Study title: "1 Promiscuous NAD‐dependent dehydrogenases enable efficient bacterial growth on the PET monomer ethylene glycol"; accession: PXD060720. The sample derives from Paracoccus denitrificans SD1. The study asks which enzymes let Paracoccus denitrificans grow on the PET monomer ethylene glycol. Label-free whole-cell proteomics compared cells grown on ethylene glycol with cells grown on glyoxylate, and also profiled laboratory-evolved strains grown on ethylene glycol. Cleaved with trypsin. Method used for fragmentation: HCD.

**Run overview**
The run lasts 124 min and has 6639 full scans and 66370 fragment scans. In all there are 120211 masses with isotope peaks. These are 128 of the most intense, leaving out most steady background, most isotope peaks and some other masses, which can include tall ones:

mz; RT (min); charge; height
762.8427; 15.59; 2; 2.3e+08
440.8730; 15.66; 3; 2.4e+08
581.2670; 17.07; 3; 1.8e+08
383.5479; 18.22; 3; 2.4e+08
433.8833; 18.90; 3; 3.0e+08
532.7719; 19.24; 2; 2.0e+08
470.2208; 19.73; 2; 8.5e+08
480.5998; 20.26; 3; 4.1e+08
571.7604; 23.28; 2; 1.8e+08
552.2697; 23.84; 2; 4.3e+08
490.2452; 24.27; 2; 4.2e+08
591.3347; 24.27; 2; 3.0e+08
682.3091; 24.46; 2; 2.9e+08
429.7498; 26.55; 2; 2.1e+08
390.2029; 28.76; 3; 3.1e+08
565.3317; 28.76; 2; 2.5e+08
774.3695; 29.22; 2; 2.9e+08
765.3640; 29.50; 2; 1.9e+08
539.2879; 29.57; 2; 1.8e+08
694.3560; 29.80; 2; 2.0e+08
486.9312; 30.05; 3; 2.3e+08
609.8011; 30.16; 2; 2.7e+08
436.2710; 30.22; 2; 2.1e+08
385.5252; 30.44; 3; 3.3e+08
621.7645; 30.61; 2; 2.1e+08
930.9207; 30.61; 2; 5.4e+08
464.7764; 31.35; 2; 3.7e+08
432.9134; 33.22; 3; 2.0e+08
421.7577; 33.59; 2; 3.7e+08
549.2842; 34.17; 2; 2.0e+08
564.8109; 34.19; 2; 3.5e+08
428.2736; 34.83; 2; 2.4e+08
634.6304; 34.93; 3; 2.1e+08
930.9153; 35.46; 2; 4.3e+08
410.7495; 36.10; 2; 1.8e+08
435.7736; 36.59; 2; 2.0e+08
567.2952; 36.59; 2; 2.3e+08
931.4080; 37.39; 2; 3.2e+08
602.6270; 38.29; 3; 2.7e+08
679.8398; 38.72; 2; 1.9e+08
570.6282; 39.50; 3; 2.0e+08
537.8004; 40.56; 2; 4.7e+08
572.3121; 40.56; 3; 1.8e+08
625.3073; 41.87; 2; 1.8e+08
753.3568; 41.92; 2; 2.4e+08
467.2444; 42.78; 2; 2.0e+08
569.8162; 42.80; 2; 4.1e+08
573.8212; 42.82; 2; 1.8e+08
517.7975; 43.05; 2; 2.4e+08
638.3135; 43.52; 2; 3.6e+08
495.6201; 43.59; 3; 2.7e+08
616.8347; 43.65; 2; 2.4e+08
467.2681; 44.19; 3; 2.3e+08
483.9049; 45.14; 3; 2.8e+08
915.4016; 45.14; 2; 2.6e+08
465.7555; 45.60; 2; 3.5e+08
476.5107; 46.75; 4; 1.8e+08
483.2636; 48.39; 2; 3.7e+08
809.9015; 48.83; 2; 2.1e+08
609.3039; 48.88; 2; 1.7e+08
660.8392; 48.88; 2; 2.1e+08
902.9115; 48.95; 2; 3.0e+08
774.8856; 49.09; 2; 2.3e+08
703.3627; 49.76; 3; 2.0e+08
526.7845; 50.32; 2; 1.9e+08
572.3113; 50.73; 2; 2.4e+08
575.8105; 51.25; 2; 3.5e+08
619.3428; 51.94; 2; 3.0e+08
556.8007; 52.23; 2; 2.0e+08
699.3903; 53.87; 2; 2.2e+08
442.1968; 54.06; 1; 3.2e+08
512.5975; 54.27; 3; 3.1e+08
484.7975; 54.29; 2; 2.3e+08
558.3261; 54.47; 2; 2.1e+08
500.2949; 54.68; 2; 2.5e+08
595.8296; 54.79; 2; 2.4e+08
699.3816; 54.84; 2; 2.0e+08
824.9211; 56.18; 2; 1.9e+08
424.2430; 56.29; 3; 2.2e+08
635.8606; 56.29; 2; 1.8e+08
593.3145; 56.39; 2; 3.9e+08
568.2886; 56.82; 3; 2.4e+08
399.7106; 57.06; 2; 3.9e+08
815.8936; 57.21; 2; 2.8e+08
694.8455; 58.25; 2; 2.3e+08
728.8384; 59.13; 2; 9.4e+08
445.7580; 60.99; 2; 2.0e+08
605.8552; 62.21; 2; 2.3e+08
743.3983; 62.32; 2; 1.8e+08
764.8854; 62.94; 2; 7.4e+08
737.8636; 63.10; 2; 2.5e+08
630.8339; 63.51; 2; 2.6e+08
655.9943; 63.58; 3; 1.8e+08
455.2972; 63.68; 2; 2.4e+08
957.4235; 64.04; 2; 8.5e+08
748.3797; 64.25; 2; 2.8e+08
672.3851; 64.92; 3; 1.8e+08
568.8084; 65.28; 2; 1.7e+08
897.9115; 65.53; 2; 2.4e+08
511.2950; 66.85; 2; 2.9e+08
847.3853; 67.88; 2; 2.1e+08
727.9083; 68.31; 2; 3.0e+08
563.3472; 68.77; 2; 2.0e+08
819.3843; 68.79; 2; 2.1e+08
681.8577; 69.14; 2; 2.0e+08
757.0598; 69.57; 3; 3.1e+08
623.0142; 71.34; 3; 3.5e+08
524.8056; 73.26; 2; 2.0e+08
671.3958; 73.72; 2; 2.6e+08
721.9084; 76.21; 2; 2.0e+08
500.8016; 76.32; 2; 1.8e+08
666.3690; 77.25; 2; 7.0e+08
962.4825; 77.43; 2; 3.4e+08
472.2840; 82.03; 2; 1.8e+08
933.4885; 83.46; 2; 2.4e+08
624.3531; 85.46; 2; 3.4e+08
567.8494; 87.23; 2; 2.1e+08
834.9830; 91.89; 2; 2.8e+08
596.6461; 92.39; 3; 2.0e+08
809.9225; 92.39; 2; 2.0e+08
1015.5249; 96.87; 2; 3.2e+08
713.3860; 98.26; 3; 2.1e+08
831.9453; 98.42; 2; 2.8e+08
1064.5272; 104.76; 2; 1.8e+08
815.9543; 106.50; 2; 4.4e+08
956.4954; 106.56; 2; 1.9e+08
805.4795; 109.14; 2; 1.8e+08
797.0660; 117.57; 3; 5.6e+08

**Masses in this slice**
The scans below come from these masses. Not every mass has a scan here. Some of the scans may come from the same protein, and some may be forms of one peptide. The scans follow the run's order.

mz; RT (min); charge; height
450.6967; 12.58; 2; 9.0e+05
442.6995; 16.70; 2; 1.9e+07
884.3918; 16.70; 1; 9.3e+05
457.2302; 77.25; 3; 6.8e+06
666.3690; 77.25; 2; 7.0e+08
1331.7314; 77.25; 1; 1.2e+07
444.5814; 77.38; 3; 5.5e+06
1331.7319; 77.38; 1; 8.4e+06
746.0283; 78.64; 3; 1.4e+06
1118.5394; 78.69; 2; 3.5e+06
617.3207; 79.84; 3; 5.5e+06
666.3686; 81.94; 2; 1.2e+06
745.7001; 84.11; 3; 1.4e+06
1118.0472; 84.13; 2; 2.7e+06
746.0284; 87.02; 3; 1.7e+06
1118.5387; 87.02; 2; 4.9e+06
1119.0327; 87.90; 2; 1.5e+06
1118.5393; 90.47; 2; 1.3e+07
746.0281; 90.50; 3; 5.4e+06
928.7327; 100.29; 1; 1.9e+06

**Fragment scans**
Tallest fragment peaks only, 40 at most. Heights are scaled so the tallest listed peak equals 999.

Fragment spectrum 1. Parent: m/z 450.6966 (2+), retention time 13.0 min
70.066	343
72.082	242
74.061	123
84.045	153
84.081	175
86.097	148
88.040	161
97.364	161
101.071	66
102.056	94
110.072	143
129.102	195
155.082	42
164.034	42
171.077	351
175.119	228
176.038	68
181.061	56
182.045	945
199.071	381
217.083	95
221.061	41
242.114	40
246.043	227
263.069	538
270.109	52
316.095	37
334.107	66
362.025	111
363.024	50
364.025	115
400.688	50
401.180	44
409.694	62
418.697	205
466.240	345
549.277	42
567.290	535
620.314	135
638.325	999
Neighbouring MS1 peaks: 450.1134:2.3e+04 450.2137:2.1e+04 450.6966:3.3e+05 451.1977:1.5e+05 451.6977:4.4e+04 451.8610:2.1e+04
Top hit: DM(+15.99)ATGYAR
ID confidence: 99%
Source protein: L-aspartate--glyoxylate aminotransferase (bhcA, A1B8Z3)
Identified fragments: 74.061: imm T | 88.040: a1 | 175.119: y1 | 199.071: b2-CH4SO | 263.069: b2 | 270.109: b3-CH4SO | 316.095: b3-H2O | 334.107: b3 | 418.697: prec-CH4SO 2+ | 466.240: y4 | 549.277: y5-H2O | 567.290: y5 | 620.314: y6-H2O | 638.325: y6

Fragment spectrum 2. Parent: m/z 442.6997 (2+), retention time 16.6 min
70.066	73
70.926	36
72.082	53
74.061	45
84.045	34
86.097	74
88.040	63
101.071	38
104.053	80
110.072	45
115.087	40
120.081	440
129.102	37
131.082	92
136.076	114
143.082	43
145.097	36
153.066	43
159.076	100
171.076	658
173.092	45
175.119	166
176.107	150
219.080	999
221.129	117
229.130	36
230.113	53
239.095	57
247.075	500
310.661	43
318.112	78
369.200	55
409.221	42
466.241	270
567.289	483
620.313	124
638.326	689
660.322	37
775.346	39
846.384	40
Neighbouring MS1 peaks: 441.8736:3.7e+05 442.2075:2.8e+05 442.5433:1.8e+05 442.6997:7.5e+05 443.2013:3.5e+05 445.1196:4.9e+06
Relative to scan 1, the neutral mass is about 15.99 Da lighter. The peaks in common include that scan's y1, y4, y5 and y6. Moved by the same mass: scan 1's b2 to 247.075, b3 to 318.112.
Top hit: DMATGYAR
ID confidence: 99%
Source protein: L-aspartate--glyoxylate aminotransferase (bhcA, A1B8Z3)
Identified fragments: 74.061: imm T | 88.040: a1 | 104.053: imm M | 131.082: internal TG-CO | 136.076: imm Y | 145.097: internal AT-CO | 159.076: internal TG | 173.092: internal AT | 175.119: y1 | 219.080: a2 | 229.130: y2-NH3 | 230.113: internal ATG | 247.075: b2 | 310.661: y6-H2O 2+ | 318.112: b3 | 409.221: y3 | 466.241: y4 | 567.289: y5 | 620.313: y6-H2O | 638.326: y6
Probable co-eluting peptide: FTSAAADYQGHR, 3+, precursor 441.87. Ions: 369.200: y3 | 660.322: y5 | 775.346: y6 | 846.384: y7

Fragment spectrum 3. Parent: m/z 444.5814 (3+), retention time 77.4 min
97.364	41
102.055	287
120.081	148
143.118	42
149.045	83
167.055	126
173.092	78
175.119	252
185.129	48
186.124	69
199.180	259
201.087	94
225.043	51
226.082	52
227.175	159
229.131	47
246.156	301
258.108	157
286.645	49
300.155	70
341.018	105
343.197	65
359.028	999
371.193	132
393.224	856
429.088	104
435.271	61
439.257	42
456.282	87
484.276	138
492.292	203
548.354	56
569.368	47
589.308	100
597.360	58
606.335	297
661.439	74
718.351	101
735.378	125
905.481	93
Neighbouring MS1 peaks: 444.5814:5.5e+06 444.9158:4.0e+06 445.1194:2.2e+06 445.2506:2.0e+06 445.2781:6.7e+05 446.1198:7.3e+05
Top hit: ILAEGLENVFAR
ID confidence: 99%
Source protein: L-aspartate--glyoxylate aminotransferase (bhcA, A1B8Z3)
Identified fragments: 102.055: imm E | 120.081: imm F | 173.092: internal AE-CO | 175.119: y1 | 185.129: internal LA | 199.180: a2 | 201.087: internal AE | 227.175: b2 | 229.131: y2-NH3 | 246.156: y2 | 258.108: internal AEG | 300.155: internal EGL | 371.193: internal LAEG | 393.224: y3 | 456.282: a5 | 484.276: b5 | 492.292: y4 | 569.368: a6 | 589.308: y5-NH3 | 597.360: b6 | 606.335: y5 | 718.351: y6-NH3 | 735.378: y6 | 905.481: y8

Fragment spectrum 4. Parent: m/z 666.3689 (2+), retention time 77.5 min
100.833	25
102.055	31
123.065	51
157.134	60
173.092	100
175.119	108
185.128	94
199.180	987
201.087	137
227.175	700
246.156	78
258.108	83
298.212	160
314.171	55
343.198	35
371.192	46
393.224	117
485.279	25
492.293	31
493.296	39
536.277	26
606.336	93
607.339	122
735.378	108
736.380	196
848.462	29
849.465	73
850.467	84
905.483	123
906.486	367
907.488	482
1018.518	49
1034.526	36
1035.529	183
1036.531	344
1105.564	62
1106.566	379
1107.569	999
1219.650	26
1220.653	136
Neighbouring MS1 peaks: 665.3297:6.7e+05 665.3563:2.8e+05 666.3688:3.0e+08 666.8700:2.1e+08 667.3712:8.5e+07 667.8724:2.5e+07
Same neutral mass as scan 3, at another charge and at about the same time. The peaks in common include that scan's b2, y1, y2, y3, y4, y5, y6 and y8.
Top hit: ILAEGLENVFAR
ID confidence: 99%
Source protein: L-aspartate--glyoxylate aminotransferase (bhcA, A1B8Z3)
Identified fragments: 102.055: imm E | 175.119: y1 | 199.180: a2 | 227.175: b2 | 246.156: y2 | 258.108: internal AEG | 298.212: b3 | 314.171: internal LAE | 371.192: internal LAEG | 393.224: y3 | 492.293: y4 | 606.336: y5 | 735.378: y6 | 848.462: y7 | 905.483: y8 | 1034.526: y9 | 1105.564: y10

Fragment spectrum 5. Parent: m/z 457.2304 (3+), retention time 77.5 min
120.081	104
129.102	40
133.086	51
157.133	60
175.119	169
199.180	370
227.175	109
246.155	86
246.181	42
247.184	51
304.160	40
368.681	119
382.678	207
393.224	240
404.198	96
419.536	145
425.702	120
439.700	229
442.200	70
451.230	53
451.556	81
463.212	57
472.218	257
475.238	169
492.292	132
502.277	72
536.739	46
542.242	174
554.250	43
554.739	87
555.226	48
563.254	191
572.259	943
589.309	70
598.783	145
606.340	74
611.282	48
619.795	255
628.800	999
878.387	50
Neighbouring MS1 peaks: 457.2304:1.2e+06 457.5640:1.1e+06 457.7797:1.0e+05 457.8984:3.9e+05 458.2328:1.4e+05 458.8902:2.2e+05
Relative to scan 4, the neutral mass is about 37.95 Da heavier. Shared peaks include that scan's b2, y1, y2, y3, y4 and y5.
Top hit: ILAEGLENVFAR with a calcium ion in place of two protons (+37.947 Da); the site is not settled
ID confidence: 90%
Source protein: L-aspartate--glyoxylate aminotransferase (bhcA, A1B8Z3)
Identified fragments: 120.081: imm F | 175.119: y1 | 199.180: a2 | 227.175: b2 | 246.155: y2 | 393.224: y3 | 419.536: y11 3+ | 451.230: prec-H2O 3+ | 451.556: prec-NH3 3+ | 463.212: y8-H2O 2+ | 472.218: y8 2+ | 492.292: y4 | 536.739: y9 2+ | 563.254: y10-H2O 2+ | 572.259: y10 2+ | 589.309: y5-NH3 | 606.340: y5 | 619.795: y11-H2O 2+ | 628.800: y11 2+ | 878.387: b8

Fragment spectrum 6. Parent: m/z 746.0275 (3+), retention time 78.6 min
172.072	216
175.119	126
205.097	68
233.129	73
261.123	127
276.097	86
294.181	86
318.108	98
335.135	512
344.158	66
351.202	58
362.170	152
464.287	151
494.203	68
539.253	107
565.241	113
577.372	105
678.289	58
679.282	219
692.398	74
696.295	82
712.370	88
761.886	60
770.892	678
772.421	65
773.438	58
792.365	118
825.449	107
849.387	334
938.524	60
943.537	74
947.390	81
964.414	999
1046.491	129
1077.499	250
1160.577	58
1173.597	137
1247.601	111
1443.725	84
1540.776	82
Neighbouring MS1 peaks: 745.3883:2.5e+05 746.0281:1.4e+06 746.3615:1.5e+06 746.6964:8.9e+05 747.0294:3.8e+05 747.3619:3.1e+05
Top hit: NGYPYTPPVGLIN[+0.9840]GLNASCER
ID confidence: 90%
Source protein: L-aspartate--glyoxylate aminotransferase (bhcA, A1B8Z3)
Identified fragments: 172.072: b2 | 175.119: y1 | 233.129: internal YP-CO | 261.123: internal YP | 294.181: internal PPV | 318.108: b3-NH3 | 335.135: b3 | 344.158: internal PYT-H2O | 351.202: internal PPVG | 362.170: internal PYT | 464.287: internal PPVGL | 494.203: y4 | 539.253: y10 2+ | 565.241: y5 | 577.372: internal PPVGLI | 678.289: b6-H2O | 679.282: y6 | 696.295: b6 | 761.886: y15-H2O 2+ | 770.892: y15 2+ | 792.365: y7 | 849.387: y8 | 947.390: y9-NH3 | 964.414: y9 | 1046.491: b10 | 1077.499: y10 | 1247.601: y12 | 1443.725: y14 | 1540.776: y15

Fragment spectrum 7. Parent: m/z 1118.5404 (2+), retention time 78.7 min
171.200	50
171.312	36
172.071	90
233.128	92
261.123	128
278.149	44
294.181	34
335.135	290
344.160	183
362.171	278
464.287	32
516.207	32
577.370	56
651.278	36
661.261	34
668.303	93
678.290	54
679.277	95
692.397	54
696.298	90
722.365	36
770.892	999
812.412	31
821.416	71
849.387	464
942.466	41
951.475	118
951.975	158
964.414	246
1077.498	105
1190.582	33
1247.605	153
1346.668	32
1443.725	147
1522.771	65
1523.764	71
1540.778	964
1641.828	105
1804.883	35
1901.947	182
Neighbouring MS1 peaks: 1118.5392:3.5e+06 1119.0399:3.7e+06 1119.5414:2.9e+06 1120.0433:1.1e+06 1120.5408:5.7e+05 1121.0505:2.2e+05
Same neutral mass as scan 6, at another charge and at about the same time. The peaks in common include scan 6's y6, y8, y9, y10, y12, y14, y15 and y15 2+.
Top hit: NGYPYTPPVGLIN[+0.9840]GLNASCER
ID confidence: 90%
Source protein: L-aspartate--glyoxylate aminotransferase (bhcA, A1B8Z3)
Identified fragments: 172.071: b2 | 233.128: internal YP-CO | 261.123: internal YP | 294.181: internal PPV | 335.135: b3 | 344.160: internal PYT-H2O | 362.171: internal PYT | 464.287: internal PPVGL | 577.370: internal PPVGLI | 668.303: a6 | 678.290: b6-H2O | 679.277: y6 | 696.298: b6 | 722.365: y14 2+ | 770.892: y15 2+ | 812.412: y16-H2O 2+ | 821.416: y16 2+ | 849.387: y8 | 942.466: y18-H2O 2+ | 951.475: y18 2+ | 951.975: y18 2+ isotope | 964.414: y9 | 1077.498: y10 | 1190.582: y11 | 1247.605: y12 | 1346.668: y13 | 1443.725: y14 | 1522.771: y15-H2O | 1523.764: y15-H2O isotope | 1540.778: y15 | 1641.828: y16 | 1804.883: y17 | 1901.947: y18

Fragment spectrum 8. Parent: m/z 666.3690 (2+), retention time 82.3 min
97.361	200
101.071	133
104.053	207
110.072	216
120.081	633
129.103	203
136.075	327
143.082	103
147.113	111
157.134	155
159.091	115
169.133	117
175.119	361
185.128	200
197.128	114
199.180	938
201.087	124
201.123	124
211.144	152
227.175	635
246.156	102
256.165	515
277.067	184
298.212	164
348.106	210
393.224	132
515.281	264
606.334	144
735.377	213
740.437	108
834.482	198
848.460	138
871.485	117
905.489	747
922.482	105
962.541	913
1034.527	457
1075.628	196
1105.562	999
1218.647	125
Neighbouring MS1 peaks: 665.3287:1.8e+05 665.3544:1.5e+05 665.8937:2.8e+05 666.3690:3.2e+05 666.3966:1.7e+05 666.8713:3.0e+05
The same precursor as scan 4, but 5 min later. Recurring here: that scan's y2, y3, y5, y6, y7, y8, y9 and y10.
Top hit: ILAEGLENVFAR
ID confidence: 99%
Source protein: L-aspartate--glyoxylate aminotransferase (bhcA, A1B8Z3)
Identified fragments: 120.081: imm F | 157.134: internal LA-CO | 175.119: y1 | 185.128: internal LA | 199.180: a2 | 201.087: internal AE | 227.175: b2 | 246.156: y2 | 298.212: b3 | 393.224: y3 | 606.334: y5 | 735.377: y6 | 848.460: y7 | 905.489: y8 | 922.482: b9-NH3 | 1034.527: y9 | 1105.562: y10 | 1218.647: y11
Probable co-eluting peptide: AALIGAANTLIFR, 2+, precursor 665.89. Ions: 143.082: b2 | 256.165: b3 | 834.482: y7 | 962.541: y9 | 1075.628: y10

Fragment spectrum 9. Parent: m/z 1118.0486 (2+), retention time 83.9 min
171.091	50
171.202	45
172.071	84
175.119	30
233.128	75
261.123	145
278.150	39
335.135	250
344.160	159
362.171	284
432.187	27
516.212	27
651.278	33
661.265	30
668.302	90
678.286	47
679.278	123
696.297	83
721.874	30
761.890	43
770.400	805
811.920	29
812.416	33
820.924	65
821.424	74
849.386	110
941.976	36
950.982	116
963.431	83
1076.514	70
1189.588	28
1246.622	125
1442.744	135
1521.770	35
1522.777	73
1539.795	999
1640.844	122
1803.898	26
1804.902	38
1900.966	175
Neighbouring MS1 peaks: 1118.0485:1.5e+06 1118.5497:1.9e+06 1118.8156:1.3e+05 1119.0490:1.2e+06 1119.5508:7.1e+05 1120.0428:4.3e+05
Relative to scan 6, the neutral mass is about 0.98 Da lighter. Shared peaks include scan 6's b2, b3, b6, y1, y6 and y8. Shifted by that mass: scan 6's y9 to 963.431, y10 to 1076.514, y12 to 1246.622, y14 to 1442.744, y15 to 1539.795.
Top hit: NGYPYTPPVGLINGLNASCER
ID confidence: 90%
Source protein: L-aspartate--glyoxylate aminotransferase (bhcA, A1B8Z3)
Identified fragments: 172.071: b2 | 175.119: y1 | 233.128: internal YP-CO | 261.123: internal YP | 335.135: b3 | 344.160: internal PYT-H2O | 362.171: internal PYT | 432.187: b4 | 661.265: y6-H2O | 668.302: a6 | 678.286: b6-H2O | 679.278: y6 | 696.297: b6 | 721.874: y14 2+ | 761.890: y15-NH3 2+ | 770.400: y15 2+ | 811.920: y16-H2O 2+ | 812.416: y16-NH3 2+ | 820.924: y16 2+ | 821.424: y16 2+ isotope | 849.386: y8 | 941.976: y18-H2O 2+ | 950.982: y18 2+ | 963.431: y9 | 1076.514: y10 | 1189.588: y11 | 1246.622: y12 | 1442.744: y14 | 1521.770: y15-H2O | 1522.777: y15-NH3 | 1539.795: y15 | 1640.844: y16 | 1803.898: y17 | 1804.902: y17 isotope | 1900.966: y18

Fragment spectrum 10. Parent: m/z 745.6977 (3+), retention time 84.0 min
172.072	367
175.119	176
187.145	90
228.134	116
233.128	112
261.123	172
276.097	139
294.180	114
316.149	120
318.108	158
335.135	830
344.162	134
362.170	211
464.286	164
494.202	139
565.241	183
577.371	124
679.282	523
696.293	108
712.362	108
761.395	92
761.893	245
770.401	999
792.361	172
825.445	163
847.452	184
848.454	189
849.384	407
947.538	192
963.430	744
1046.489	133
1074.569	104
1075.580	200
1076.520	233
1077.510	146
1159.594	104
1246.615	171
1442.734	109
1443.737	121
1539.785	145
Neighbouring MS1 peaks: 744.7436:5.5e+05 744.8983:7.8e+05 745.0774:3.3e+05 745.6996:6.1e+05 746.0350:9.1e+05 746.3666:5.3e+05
Same neutral mass as scan 9, at another charge and at about the same time. Recurring here: scan 9's y6, y8, y9, y10, y12, y14, y15 and y15 2+.
Top hit: NGYPYTPPVGLINGLNASCER
ID confidence: 90%
Source protein: L-aspartate--glyoxylate aminotransferase (bhcA, A1B8Z3)
Identified fragments: 172.072: b2 | 175.119: y1 | 228.134: internal IN | 233.128: internal YP-CO | 261.123: internal YP | 294.180: internal PPV | 318.108: b3-NH3 | 335.135: b3 | 344.162: internal PYT-H2O | 362.170: internal PYT | 464.286: internal PPVGL | 494.202: y4 | 565.241: y5 | 577.371: internal PPVGLI | 679.282: y6 | 696.293: b6 | 761.395: y15-H2O 2+ | 761.893: y15-NH3 2+ | 770.401: y15 2+ | 792.361: y7 | 849.384: y8 | 963.430: y9 | 1046.489: b10 | 1076.520: y10 | 1159.594: b11 | 1246.615: y12 | 1442.734: y14 | 1443.737: b14 | 1539.785: y15

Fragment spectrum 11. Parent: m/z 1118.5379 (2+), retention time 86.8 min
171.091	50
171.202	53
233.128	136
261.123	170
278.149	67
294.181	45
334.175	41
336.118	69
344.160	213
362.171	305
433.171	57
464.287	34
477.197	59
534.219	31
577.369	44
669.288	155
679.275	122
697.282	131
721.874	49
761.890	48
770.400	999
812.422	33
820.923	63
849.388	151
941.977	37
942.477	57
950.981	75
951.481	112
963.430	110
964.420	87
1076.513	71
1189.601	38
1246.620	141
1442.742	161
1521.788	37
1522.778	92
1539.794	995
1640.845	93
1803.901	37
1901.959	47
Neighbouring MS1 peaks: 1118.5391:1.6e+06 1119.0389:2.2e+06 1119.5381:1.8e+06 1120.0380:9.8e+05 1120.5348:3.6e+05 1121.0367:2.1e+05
Relative to scan 9, the neutral mass is about 0.98 Da heavier. Recurring here: that scan's y14, y14 2+, y15, y15 2+, y16, y16 2+, y17 and y18 2+. Moved by the same mass: scan 9's b3 to 336.118, b4 to 433.171, b6 to 697.282.
Top hit: N[+0.9840]GYPYTPPVGLINGLNASCER
ID confidence: 85%
Source protein: L-aspartate--glyoxylate aminotransferase (bhcA, A1B8Z3)
Identified fragments: 233.128: internal YP-CO | 261.123: internal YP | 294.181: internal PPV | 336.118: b3 | 344.160: internal PYT-H2O | 362.171: internal PYT | 433.171: b4 | 464.287: internal PPVGL | 577.369: internal PPVGLI | 669.288: a6 | 697.282: b6 | 721.874: y14 2+ | 761.890: y15-NH3 2+ | 770.400: y15 2+ | 820.923: y16 2+ | 849.388: y8 | 941.977: y18-H2O 2+ | 942.477: y18-NH3 2+ | 950.981: y18 2+ | 951.481: y18 2+ isotope | 963.430: y9 | 1076.513: y10 | 1189.601: y11 | 1246.620: y12 | 1442.742: y14 | 1521.788: y15-H2O | 1522.778: y15-NH3 | 1539.794: y15 | 1640.845: y16 | 1803.901: y17

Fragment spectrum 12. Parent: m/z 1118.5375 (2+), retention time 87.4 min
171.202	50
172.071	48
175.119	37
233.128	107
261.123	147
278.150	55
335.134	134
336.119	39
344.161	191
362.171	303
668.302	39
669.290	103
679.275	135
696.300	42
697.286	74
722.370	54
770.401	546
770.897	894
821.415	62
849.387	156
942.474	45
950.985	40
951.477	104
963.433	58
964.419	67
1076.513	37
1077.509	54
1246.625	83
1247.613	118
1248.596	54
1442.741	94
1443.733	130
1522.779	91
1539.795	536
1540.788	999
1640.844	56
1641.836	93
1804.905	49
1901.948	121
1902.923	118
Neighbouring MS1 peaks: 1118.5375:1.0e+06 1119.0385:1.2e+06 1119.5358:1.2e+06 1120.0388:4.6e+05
The same neutral mass as scan 6, in a different charge state, but 9 min later. Recurring here: that scan's y6, y8, y9, y10, y12, y14, y15 and y15 2+.
Top hit: NGYPYTPPVGLIN[+0.9840]GLNASCER
ID confidence: 85%
Source protein: L-aspartate--glyoxylate aminotransferase (bhcA, A1B8Z3)
Identified fragments: 172.071: b2 | 175.119: y1 | 233.128: internal YP-CO | 261.123: internal YP | 335.134: b3 | 344.161: internal PYT-H2O | 362.171: internal PYT | 668.302: a6 | 679.275: y6 | 696.300: b6 | 722.370: y14 2+ | 770.897: y15 2+ | 821.415: y16 2+ | 849.387: y8 | 942.474: y18-H2O 2+ | 951.477: y18 2+ | 964.419: y9 | 1077.509: y10 | 1247.613: y12 | 1443.733: y14 | 1522.779: y15-H2O | 1539.795: b15-H2O | 1540.788: y15 | 1641.836: y16 | 1804.905: y17 | 1901.948: y18

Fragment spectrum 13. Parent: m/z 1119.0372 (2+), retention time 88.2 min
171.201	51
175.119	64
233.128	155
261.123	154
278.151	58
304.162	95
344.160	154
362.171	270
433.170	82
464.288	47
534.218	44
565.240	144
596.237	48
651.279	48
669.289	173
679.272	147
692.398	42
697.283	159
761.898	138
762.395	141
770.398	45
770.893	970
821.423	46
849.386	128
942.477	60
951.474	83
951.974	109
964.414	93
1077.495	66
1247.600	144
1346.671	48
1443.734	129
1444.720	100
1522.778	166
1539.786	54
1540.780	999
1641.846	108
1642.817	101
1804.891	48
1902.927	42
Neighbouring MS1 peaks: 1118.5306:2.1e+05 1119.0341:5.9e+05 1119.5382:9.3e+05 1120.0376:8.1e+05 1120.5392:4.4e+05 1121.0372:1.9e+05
Top hit: NGYPYTPPVGLIN[+0.9840]GLNASCER with an M+1 precursor
ID confidence: 80%
Source protein: L-aspartate--glyoxylate aminotransferase (bhcA, A1B8Z3), if the peptide is right
Identified fragments: 175.119: y1 | 233.128: internal YP-CO | 261.123: internal YP | 304.162: y2 | 344.160: internal PYT-H2O | 362.171: internal PYT | 464.288: internal PPVGL | 565.240: y5 | 770.893: y15 2+ | 821.423: y16 2+ | 849.386: y8 | 942.477: y18-H2O 2+ | 951.474: y18 2+ | 951.974: y18 2+ isotope | 964.414: y9 | 1077.495: y10 | 1247.600: y12 | 1346.671: y13 | 1443.734: y14 | 1444.720: b14 | 1522.778: y15-H2O | 1539.786: b15-H2O | 1540.780: y15 | 1804.891: y17

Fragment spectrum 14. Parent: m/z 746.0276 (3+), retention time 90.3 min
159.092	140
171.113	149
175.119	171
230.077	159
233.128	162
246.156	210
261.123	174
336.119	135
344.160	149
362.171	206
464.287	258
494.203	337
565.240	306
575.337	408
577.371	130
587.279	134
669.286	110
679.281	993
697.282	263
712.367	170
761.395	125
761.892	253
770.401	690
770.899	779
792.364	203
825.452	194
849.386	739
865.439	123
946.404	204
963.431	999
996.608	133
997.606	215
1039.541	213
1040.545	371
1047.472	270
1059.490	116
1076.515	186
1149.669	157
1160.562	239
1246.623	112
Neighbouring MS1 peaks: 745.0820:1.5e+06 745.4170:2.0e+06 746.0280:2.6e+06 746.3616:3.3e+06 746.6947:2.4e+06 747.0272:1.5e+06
The same neutral mass as scan 11, at another charge, but 4 min later. Recurring here: scan 11's b3, b6, y8, y9, y10, y12 and y15 2+.
Top hit: N[+0.9840]GYPYTPPVGLINGLNASCER
ID confidence: 85%
Source protein: L-aspartate--glyoxylate aminotransferase (bhcA, A1B8Z3)
Identified fragments: 171.113: internal GL | 175.119: y1 | 233.128: internal YP-CO | 261.123: internal YP | 336.119: b3 | 344.160: internal PYT-H2O | 362.171: internal PYT | 464.287: internal PPVGL | 494.203: y4 | 565.240: y5 | 577.371: internal PPVGLI | 669.286: a6 | 679.281: y6 | 697.282: b6 | 761.395: y15-H2O 2+ | 761.892: y15-NH3 2+ | 770.401: y15 2+ | 770.899: y15 2+ isotope | 792.364: y7 | 849.386: y8 | 946.404: y9-NH3 | 963.431: y9 | 1047.472: b10 | 1059.490: y10-NH3 | 1076.515: y10 | 1160.562: b11 | 1246.623: y12

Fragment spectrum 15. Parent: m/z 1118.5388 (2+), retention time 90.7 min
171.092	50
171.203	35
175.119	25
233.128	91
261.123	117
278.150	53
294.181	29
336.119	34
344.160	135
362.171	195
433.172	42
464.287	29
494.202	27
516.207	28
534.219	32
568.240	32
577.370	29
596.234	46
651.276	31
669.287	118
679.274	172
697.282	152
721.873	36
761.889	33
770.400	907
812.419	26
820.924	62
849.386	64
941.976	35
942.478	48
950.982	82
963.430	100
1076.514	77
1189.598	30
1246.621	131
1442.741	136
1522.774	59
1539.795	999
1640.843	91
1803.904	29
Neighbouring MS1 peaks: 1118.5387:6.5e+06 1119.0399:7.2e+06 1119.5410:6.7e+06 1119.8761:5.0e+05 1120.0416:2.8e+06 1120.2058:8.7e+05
The same precursor as scan 11, but 4 min later. Recurring here: that scan's y14, y14 2+, y15, y15 2+, y16, y16 2+, y17 and y18 2+.
Top hit: N[+0.9840]GYPYTPPVGLINGLNASCER
ID confidence: 85%
Source protein: L-aspartate--glyoxylate aminotransferase (bhcA, A1B8Z3)
Identified fragments: 175.119: y1 | 233.128: internal YP-CO | 261.123: internal YP | 294.181: internal PPV | 336.119: b3 | 344.160: internal PYT-H2O | 362.171: internal PYT | 433.172: b4 | 464.287: internal PPVGL | 494.202: y4 | 568.240: a5 | 577.370: internal PPVGLI | 596.234: b5 | 669.287: a6 | 697.282: b6 | 721.873: y14 2+ | 761.889: y15-NH3 2+ | 770.400: y15 2+ | 820.924: y16 2+ | 849.386: y8 | 941.976: y18-H2O 2+ | 942.478: y18-H2O 2+ isotope | 950.982: y18 2+ | 963.430: y9 | 1076.514: y10 | 1189.598: y11 | 1246.621: y12 | 1442.741: y14 | 1522.774: y15-NH3 | 1539.795: y15 | 1640.843: y16 | 1803.904: y17

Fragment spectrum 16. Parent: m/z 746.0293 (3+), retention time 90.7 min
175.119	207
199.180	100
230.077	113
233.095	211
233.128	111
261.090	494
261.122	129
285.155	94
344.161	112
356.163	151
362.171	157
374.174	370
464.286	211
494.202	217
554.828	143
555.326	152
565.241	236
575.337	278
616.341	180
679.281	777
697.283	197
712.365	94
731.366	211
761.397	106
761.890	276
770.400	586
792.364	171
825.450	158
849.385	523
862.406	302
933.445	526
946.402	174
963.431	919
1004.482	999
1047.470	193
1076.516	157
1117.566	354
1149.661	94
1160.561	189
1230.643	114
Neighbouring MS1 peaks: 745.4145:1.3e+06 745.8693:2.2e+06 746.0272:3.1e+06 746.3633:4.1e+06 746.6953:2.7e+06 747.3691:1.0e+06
The same neutral mass as scan 15, in a different charge state and at about the same time. Recurring here: scan 15's b6, y1, y4, y8, y9, y10 and y15 2+.
Top hit: N[+0.9840]GYPYTPPVGLINGLNASCER
ID confidence: 85%
Source protein: L-aspartate--glyoxylate aminotransferase (bhcA, A1B8Z3)
Identified fragments: 175.119: y1 | 233.128: internal YP-CO | 261.122: internal YP | 285.155: internal ING | 344.161: internal PYT-H2O | 362.171: internal PYT | 464.286: internal PPVGL | 494.202: y4 | 565.241: y5 | 679.281: y6 | 697.283: b6 | 761.397: y15-H2O 2+ | 761.890: y15-NH3 2+ | 770.400: y15 2+ | 792.364: y7 | 849.385: y8 | 946.402: y9-NH3 | 963.431: y9 | 1047.470: b10 | 1076.516: y10 | 1160.561: b11

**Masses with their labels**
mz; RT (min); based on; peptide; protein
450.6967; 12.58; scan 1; DM(+15.99)ATGYAR; bhcA
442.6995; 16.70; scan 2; DMATGYAR; bhcA
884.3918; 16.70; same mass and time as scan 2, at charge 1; DMATGYAR; bhcA
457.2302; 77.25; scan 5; ILAEGLENVFAR, carrying a calcium ion in place of two protons (+37.947 Da) at an undetermined site; bhcA
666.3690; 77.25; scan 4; ILAEGLENVFAR; bhcA
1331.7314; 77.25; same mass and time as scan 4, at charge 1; ILAEGLENVFAR; bhcA
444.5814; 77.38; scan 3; ILAEGLENVFAR; bhcA
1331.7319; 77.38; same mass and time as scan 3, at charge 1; ILAEGLENVFAR; bhcA
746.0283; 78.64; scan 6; NGYPYTPPVGLIN[+0.9840]GLNASCER; bhcA
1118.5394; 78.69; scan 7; NGYPYTPPVGLIN[+0.9840]GLNASCER; bhcA
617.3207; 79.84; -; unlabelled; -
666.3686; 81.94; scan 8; ILAEGLENVFAR; bhcA
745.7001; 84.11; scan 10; NGYPYTPPVGLINGLNASCER; bhcA
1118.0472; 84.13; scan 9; NGYPYTPPVGLINGLNASCER; bhcA
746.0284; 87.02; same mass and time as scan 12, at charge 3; NGYPYTPPVGLIN[+0.9840]GLNASCER; bhcA
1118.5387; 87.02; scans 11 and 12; NGYPYTPPVGLIN[+0.9840]GLNASCER; bhcA
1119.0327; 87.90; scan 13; NGYPYTPPVGLIN[+0.9840]GLNASCER with an M+1 precursor (uncertain); bhcA, if the peptide is right
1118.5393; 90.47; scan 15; N[+0.9840]GYPYTPPVGLINGLNASCER; bhcA
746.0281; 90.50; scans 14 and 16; N[+0.9840]GYPYTPPVGLINGLNASCER; bhcA
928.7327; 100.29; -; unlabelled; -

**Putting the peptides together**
- Scans 1, 2, 3, 4, 5, 6, 7, 8, 9, 10, 11, 12, 14, 15 and 16: 3 peptides of L-aspartate--glyoxylate aminotransferase (bhcA, A1B8Z3). These scans cover residues 231-271 of its 396 residues. Scan 13 may belong here too.